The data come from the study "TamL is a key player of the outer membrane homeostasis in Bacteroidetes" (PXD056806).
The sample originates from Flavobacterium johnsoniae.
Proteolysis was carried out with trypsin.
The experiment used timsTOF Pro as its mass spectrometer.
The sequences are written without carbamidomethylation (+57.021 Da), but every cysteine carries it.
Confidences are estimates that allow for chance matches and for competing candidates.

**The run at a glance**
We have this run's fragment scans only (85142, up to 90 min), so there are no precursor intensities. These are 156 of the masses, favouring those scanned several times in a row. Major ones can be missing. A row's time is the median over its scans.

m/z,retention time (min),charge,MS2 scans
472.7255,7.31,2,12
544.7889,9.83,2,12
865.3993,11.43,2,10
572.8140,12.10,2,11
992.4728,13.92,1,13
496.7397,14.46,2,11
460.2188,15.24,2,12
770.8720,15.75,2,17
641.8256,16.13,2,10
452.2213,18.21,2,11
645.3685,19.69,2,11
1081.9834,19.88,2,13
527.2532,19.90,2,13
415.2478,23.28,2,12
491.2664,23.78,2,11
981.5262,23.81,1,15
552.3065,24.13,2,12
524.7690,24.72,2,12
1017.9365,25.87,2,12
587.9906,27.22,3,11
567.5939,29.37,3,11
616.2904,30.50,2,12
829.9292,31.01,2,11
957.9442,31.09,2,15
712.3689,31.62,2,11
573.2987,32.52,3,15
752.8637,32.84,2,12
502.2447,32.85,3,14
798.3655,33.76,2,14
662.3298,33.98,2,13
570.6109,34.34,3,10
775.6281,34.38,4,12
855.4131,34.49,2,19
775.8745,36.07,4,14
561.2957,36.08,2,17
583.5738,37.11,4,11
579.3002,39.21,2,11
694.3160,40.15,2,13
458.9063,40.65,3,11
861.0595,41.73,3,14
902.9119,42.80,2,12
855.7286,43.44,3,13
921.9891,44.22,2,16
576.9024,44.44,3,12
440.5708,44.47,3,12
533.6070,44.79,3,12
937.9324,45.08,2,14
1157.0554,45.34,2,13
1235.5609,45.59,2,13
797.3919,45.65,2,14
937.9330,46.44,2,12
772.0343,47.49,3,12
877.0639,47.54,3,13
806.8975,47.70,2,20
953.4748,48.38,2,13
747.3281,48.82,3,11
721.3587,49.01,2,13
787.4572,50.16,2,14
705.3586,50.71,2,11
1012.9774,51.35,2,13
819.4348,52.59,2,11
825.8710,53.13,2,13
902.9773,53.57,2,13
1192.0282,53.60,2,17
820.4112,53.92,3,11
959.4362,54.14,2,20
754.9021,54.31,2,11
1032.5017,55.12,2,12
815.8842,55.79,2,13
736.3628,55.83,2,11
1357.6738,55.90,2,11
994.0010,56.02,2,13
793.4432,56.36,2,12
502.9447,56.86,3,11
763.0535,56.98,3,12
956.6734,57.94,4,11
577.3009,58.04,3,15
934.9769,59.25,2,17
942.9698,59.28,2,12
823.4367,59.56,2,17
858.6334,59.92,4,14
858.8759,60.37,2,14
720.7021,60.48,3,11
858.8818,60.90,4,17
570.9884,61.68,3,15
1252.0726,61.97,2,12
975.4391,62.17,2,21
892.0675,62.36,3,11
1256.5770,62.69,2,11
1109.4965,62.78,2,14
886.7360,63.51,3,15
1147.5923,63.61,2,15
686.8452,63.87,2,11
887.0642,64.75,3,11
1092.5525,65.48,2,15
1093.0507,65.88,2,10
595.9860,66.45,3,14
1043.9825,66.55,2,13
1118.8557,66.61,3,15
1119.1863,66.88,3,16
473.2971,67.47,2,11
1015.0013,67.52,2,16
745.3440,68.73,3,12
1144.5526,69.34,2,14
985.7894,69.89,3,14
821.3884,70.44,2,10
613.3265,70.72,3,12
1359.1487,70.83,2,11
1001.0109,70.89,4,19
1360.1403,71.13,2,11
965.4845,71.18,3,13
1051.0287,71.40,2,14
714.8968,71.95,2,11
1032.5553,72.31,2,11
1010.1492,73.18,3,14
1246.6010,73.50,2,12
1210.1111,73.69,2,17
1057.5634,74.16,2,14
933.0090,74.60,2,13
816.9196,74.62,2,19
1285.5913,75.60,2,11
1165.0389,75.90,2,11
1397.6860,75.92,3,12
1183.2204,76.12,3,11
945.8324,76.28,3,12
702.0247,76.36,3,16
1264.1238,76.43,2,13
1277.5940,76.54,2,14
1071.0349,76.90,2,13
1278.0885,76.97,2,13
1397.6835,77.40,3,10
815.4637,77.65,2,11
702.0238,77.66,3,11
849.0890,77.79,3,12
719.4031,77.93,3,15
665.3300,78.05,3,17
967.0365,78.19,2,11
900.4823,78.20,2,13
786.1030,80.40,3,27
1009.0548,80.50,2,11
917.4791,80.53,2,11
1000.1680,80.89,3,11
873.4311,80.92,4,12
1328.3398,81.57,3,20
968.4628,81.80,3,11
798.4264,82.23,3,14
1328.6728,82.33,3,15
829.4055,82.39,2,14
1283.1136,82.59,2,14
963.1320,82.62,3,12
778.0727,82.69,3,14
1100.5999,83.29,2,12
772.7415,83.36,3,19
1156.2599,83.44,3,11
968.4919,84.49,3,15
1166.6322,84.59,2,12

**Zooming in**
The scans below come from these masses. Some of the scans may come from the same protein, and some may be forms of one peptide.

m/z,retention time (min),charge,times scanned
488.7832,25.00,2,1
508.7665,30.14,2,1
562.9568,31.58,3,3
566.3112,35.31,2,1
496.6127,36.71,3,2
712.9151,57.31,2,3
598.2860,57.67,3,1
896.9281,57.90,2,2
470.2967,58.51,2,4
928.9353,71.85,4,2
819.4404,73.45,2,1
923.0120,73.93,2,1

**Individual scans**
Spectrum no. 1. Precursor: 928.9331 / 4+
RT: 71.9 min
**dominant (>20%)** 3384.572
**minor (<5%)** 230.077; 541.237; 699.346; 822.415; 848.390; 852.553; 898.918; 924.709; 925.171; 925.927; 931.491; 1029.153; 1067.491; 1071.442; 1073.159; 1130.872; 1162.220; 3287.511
Top hit: DNVPAMSGGVVTDAKDTFDQMGKPAVSMQMNSQGAK, 0.60
Annotation: {"230.077": "b2", "541.237": "y10^2+", "1029.153": "y30^3+", "3287.511": "y32", "3384.572": "y33"}

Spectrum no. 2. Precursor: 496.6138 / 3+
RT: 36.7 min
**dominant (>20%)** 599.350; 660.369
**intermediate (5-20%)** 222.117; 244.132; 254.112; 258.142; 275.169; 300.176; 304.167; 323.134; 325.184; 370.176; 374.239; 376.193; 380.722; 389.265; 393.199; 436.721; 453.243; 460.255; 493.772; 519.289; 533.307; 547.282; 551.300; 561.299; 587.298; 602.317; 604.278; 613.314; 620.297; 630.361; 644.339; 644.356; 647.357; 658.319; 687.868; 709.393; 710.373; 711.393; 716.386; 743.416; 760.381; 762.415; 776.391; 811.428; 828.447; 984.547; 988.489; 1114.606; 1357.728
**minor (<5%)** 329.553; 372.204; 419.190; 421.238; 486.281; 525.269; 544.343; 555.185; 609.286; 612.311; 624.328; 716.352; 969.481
Top hit: IDKFGVTQPNIQK, 0.99
Annotation: {"244.132": "b4-17^2+", "258.142": "y2-17", "275.169": "y2", "300.176": "y5^2+", "304.167": "internal-FGV", "325.184": "internal-PNI", "372.204": "b7-18^2+", "436.721": "b8-17^2+", "453.243": "internal-QPNI", "486.281": "b4-18", "493.772": "b9^2+", "533.307": "a5", "561.299": "b5", "599.350": "y5", "630.361": "y11^2+", "660.369": "b6", "687.868": "y12^2+", "710.373": "y6-17", "743.416": "b7-18", "811.428": "y7-17", "828.447": "y7", "969.481": "b9-17", "984.547": "y9", "1114.606": "y10-17", "1357.728": "y12-17"}

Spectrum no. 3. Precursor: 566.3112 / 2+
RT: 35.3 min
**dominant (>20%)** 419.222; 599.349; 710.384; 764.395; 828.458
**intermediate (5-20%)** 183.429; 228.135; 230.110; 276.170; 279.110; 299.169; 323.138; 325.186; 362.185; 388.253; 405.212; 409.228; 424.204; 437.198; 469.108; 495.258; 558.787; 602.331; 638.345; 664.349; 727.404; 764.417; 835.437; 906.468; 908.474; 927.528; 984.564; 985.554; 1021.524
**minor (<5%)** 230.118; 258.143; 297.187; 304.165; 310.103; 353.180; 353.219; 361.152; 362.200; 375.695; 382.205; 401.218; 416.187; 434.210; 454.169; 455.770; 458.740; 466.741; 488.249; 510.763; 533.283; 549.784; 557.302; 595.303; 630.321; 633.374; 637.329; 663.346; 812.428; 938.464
Compared with scan 2, the neutral mass is about 356.21 Da lighter. The peaks in common include scan 2's y5, y7 and y9. Moved by the same mass: scan 2's b6 to 304.165 (b3 here).
Top hit: FGVTQPNIQK, 0.99
Annotation: {"258.143": "y2-17", "276.170": "a3", "304.165": "b3", "325.186": "internal-PNI", "388.253": "y3", "405.212": "b4", "557.302": "p-18^2+", "599.349": "y5", "602.331": "a6", "630.321": "b6", "710.384": "y6-17", "727.404": "y6", "828.458": "y7", "927.528": "y8", "984.564": "y9"}
Another precursor seems to contribute: INAATMIGQSK, 2+, precursor 567.30. Ions: b2 228.135, b3 299.169, y3 362.200, y4 419.222, y6 663.346, y7 764.395, y8 835.437, y9 906.468

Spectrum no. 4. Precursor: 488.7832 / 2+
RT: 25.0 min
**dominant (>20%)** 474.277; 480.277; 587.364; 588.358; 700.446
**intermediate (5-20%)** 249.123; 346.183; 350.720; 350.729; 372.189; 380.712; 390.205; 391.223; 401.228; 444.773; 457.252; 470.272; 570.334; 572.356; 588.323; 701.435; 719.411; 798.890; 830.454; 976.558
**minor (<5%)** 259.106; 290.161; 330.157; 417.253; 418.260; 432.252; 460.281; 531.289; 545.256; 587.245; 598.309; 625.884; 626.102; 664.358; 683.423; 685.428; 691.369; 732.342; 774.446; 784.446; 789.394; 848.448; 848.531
Top hit: EFIIGNRK, 0.99
Annotation: {"249.123": "a2", "259.106": "b2-18", "350.729": "y6^2+", "372.189": "b3-18", "390.205": "b3", "417.253": "y3", "457.252": "y4-17", "474.277": "y4", "480.277": "p-17^2+", "570.334": "y5-17", "587.364": "y5", "683.423": "y6-17", "700.446": "y6", "830.454": "b7", "976.558": "p"}

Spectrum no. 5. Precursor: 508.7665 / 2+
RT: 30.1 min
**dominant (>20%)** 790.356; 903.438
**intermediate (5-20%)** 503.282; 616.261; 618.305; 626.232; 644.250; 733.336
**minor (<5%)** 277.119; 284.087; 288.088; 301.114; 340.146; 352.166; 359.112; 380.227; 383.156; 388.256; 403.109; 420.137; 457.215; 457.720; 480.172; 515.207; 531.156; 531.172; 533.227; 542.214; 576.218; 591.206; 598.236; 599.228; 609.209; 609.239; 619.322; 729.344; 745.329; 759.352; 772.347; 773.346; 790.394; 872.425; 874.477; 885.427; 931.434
Top hit: ILGDDDQLK, 0.99
Annotation: {"388.256": "y3", "403.109": "internal-GDDD", "503.282": "y4", "618.305": "y5", "733.336": "y6", "772.347": "y7-18", "790.356": "y7", "885.427": "y8-18", "903.438": "y8"}

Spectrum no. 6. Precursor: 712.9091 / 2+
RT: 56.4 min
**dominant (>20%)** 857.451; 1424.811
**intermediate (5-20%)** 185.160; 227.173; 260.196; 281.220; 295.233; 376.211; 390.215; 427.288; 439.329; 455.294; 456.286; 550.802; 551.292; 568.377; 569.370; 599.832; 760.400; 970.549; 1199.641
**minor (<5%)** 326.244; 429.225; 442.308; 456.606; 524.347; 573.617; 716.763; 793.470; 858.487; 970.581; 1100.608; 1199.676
Top hit: ILVELPGAKDVDR, 0.99
Annotation: {"227.173": "b2", "326.244": "b3", "429.225": "y8^2+", "455.294": "b4", "568.377": "b5", "599.832": "y11^2+", "760.400": "y7", "793.470": "b8", "857.451": "y8", "970.549": "y9", "1424.811": "p"}

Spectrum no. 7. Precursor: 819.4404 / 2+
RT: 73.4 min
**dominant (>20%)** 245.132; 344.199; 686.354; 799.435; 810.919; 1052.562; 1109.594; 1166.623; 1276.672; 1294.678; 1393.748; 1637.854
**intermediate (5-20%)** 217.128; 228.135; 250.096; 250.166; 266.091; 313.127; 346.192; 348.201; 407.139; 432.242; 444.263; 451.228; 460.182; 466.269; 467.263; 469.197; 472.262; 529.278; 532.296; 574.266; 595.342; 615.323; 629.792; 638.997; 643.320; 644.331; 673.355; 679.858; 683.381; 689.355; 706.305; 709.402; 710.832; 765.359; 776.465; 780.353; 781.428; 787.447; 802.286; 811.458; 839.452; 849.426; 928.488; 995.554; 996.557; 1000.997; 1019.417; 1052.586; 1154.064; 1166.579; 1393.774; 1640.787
Top hit: MIVQGGGPVLGYFATK, 0.99
Annotation: {"228.135": "internal-VQ", "245.132": "b2", "344.199": "b3", "444.263": "a4", "466.269": "y4", "472.262": "b4", "529.278": "b5", "643.320": "b7", "686.354": "y6", "781.428": "y7-18", "799.435": "y7", "810.919": "p-17^2+", "839.452": "b9", "995.554": "y9", "1052.586": "y10", "1109.594": "y11", "1166.623": "y12", "1276.672": "y13-18", "1294.678": "y13", "1393.748": "y14"}

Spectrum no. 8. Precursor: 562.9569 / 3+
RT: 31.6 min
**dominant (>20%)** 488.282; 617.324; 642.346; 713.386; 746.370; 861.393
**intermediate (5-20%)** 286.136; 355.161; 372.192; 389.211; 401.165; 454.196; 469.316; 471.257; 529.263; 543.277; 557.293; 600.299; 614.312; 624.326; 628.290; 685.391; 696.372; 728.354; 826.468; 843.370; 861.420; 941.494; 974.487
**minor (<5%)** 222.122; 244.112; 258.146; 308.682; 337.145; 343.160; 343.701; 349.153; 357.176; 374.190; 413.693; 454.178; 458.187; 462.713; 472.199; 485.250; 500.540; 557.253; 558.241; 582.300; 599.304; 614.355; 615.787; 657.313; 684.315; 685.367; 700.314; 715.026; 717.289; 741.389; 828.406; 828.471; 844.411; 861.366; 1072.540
Top hit: IKEDGVAIDEEVNQK, 0.99
Annotation: {"258.146": "y2-17", "343.160": "internal-EVN", "372.192": "y3-17", "389.211": "y3", "401.165": "internal-EDGV", "471.257": "b9^2+", "488.282": "y4", "543.277": "b5", "599.304": "y5-18", "600.299": "b11^2+", "614.355": "a6", "617.324": "y5", "624.326": "b6-18", "642.346": "b6", "685.391": "a7", "713.386": "b7", "728.354": "y6-18", "746.370": "y6", "826.468": "b8", "843.370": "y7-18", "861.393": "y7", "941.494": "b9", "974.487": "y8"}

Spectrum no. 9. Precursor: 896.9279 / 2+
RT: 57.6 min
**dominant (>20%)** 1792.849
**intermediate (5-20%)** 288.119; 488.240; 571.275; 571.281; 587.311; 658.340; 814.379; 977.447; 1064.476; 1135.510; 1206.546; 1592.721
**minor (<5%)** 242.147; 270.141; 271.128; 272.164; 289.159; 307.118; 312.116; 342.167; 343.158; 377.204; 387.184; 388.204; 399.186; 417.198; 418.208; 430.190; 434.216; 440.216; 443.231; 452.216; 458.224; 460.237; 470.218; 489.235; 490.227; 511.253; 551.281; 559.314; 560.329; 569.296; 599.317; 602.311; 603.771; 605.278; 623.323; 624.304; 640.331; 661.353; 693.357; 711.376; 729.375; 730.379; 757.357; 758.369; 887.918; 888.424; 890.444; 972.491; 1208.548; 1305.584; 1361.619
Top hit: SLSEAVAASYGWHGAMR, 0.99
Annotation: {"270.141": "b3-18", "288.119": "internal-SEA", "377.204": "y3", "399.186": "b4-18", "417.198": "b4", "434.216": "y4", "460.237": "a5", "470.218": "b5-18", "488.240": "b5", "569.296": "b6-18", "571.275": "y5", "587.311": "b6", "603.771": "y11^2+", "640.331": "b7-18", "658.340": "b7", "711.376": "b8-18", "729.375": "b8", "757.357": "y6", "814.379": "y7", "887.918": "p-18^2+", "888.424": "p-17^2+", "977.447": "y8", "1064.476": "y9", "1135.510": "y10", "1206.546": "y11", "1592.721": "y15", "1792.849": "p"}

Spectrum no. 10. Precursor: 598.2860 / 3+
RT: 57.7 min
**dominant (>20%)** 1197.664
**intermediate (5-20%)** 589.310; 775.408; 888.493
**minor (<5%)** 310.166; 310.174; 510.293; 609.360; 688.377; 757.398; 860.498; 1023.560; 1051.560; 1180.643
Top hit: SLSEAVAASYGWHGAMR, 0.60
Annotation: nothing assigned

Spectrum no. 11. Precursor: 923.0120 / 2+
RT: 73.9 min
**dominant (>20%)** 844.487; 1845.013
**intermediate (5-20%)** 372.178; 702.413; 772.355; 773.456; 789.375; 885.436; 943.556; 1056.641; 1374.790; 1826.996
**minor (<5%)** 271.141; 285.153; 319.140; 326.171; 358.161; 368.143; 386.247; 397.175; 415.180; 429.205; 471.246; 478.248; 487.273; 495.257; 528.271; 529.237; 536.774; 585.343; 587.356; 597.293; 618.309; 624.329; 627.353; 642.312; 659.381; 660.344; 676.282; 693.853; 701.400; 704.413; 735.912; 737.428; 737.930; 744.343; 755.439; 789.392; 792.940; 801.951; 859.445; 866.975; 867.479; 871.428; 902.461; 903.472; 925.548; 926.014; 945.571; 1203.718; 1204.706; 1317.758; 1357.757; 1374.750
Top hit: IEEVGNFLVAANEALKK, 0.99
Annotation: {"271.141": "internal-VGN", "319.140": "internal-GNF", "358.161": "internal-EEV", "372.178": "b3", "415.180": "internal-EEVG", "471.246": "b4", "528.271": "b5", "642.312": "b6", "659.381": "y12^2+", "702.413": "y6", "737.428": "y14^2+", "737.930": "y14^2+ isotope", "755.439": "y7-18", "772.355": "b7-17", "773.456": "y7", "789.375": "b7", "792.940": "y15-18^2+", "801.951": "y15^2+", "844.487": "y8", "885.436": "b8-17", "902.461": "b8", "903.472": "b8 isotope", "925.548": "y9-18", "943.556": "y9", "1056.641": "y10", "1203.718": "y11", "1317.758": "y12", "1357.757": "y13-17", "1374.790": "y13", "1845.013": "p"}

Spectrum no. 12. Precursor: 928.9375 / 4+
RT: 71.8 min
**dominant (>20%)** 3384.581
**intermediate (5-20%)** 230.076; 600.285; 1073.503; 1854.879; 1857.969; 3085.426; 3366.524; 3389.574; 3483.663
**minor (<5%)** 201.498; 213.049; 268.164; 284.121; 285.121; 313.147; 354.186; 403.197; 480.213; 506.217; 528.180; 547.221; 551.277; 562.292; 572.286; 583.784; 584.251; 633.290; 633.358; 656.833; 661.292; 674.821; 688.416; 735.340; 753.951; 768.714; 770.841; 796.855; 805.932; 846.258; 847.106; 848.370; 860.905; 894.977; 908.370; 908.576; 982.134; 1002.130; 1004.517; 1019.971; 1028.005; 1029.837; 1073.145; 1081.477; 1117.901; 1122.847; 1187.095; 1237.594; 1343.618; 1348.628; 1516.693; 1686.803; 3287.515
Top hit: DNVPAMSGGVVTDAKDTFDQMGKPAVSMQMNSQGAK, 0.60
Annotation: {"213.049": "b2-17", "230.076": "b2", "268.164": "internal-VPA", "480.213": "b5-17", "674.821": "y13^2+", "735.340": "y7", "770.841": "b16-17^2+", "1081.477": "y10", "1343.618": "y25^2+", "1348.628": "y13", "3085.426": "y30", "3287.515": "y32", "3366.524": "y33-18", "3384.581": "y33", "3483.663": "y34"}

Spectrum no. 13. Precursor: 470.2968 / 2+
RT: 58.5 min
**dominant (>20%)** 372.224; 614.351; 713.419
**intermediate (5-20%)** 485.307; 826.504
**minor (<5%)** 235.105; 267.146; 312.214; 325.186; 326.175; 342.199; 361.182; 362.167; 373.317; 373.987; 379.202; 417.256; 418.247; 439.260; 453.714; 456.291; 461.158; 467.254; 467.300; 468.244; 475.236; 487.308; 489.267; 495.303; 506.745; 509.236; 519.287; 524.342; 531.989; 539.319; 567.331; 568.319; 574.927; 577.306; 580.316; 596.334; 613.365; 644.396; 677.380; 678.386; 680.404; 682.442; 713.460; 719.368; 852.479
Top hit: ILVELPGAK, 0.99
Annotation: {"342.199": "internal-LVE", "372.224": "y4", "485.307": "y5", "596.334": "y6-18", "614.351": "y6", "713.419": "y7", "826.504": "y8"}

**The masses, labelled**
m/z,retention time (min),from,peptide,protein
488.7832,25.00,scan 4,EFIIGNRK,secDF
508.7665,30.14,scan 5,ILGDDDQLK,secDF
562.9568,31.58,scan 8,IKEDGVAIDEEVNQK,secDF
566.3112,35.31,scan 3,FGVTQPNIQK,secDF
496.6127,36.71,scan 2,IDKFGVTQPNIQK,secDF
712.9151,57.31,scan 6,ILVELPGAKDVDR,secDF
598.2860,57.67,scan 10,SLSEAVAASYGWHGAMR (uncertain),"secDF, if the peptide is right"
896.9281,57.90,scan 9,SLSEAVAASYGWHGAMR,secDF
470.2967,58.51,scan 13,ILVELPGAK,secDF
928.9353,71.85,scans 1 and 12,DNVPAMSGGVVTDAKDTFDQMGKPAVSMQMNSQGAK (uncertain),"secDF, if the peptide is right"
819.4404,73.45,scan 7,MIVQGGGPVLGYFATK,secDF
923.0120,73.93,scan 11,IEEVGNFLVAANEALKK,secDF

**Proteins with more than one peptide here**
- Scans 2, 3, 4, 5, 6, 7, 8, 9, 11 and 13: 10 peptides of Multifunctional fusion protein (secDF, Q5I6C2). These scans cover residues 194-206, 213-225, 244-260, 301-316, 577-593, 740-748, 755-769 and 899-906 of its 991 residues. Scans 1, 10 and 12 may belong here too.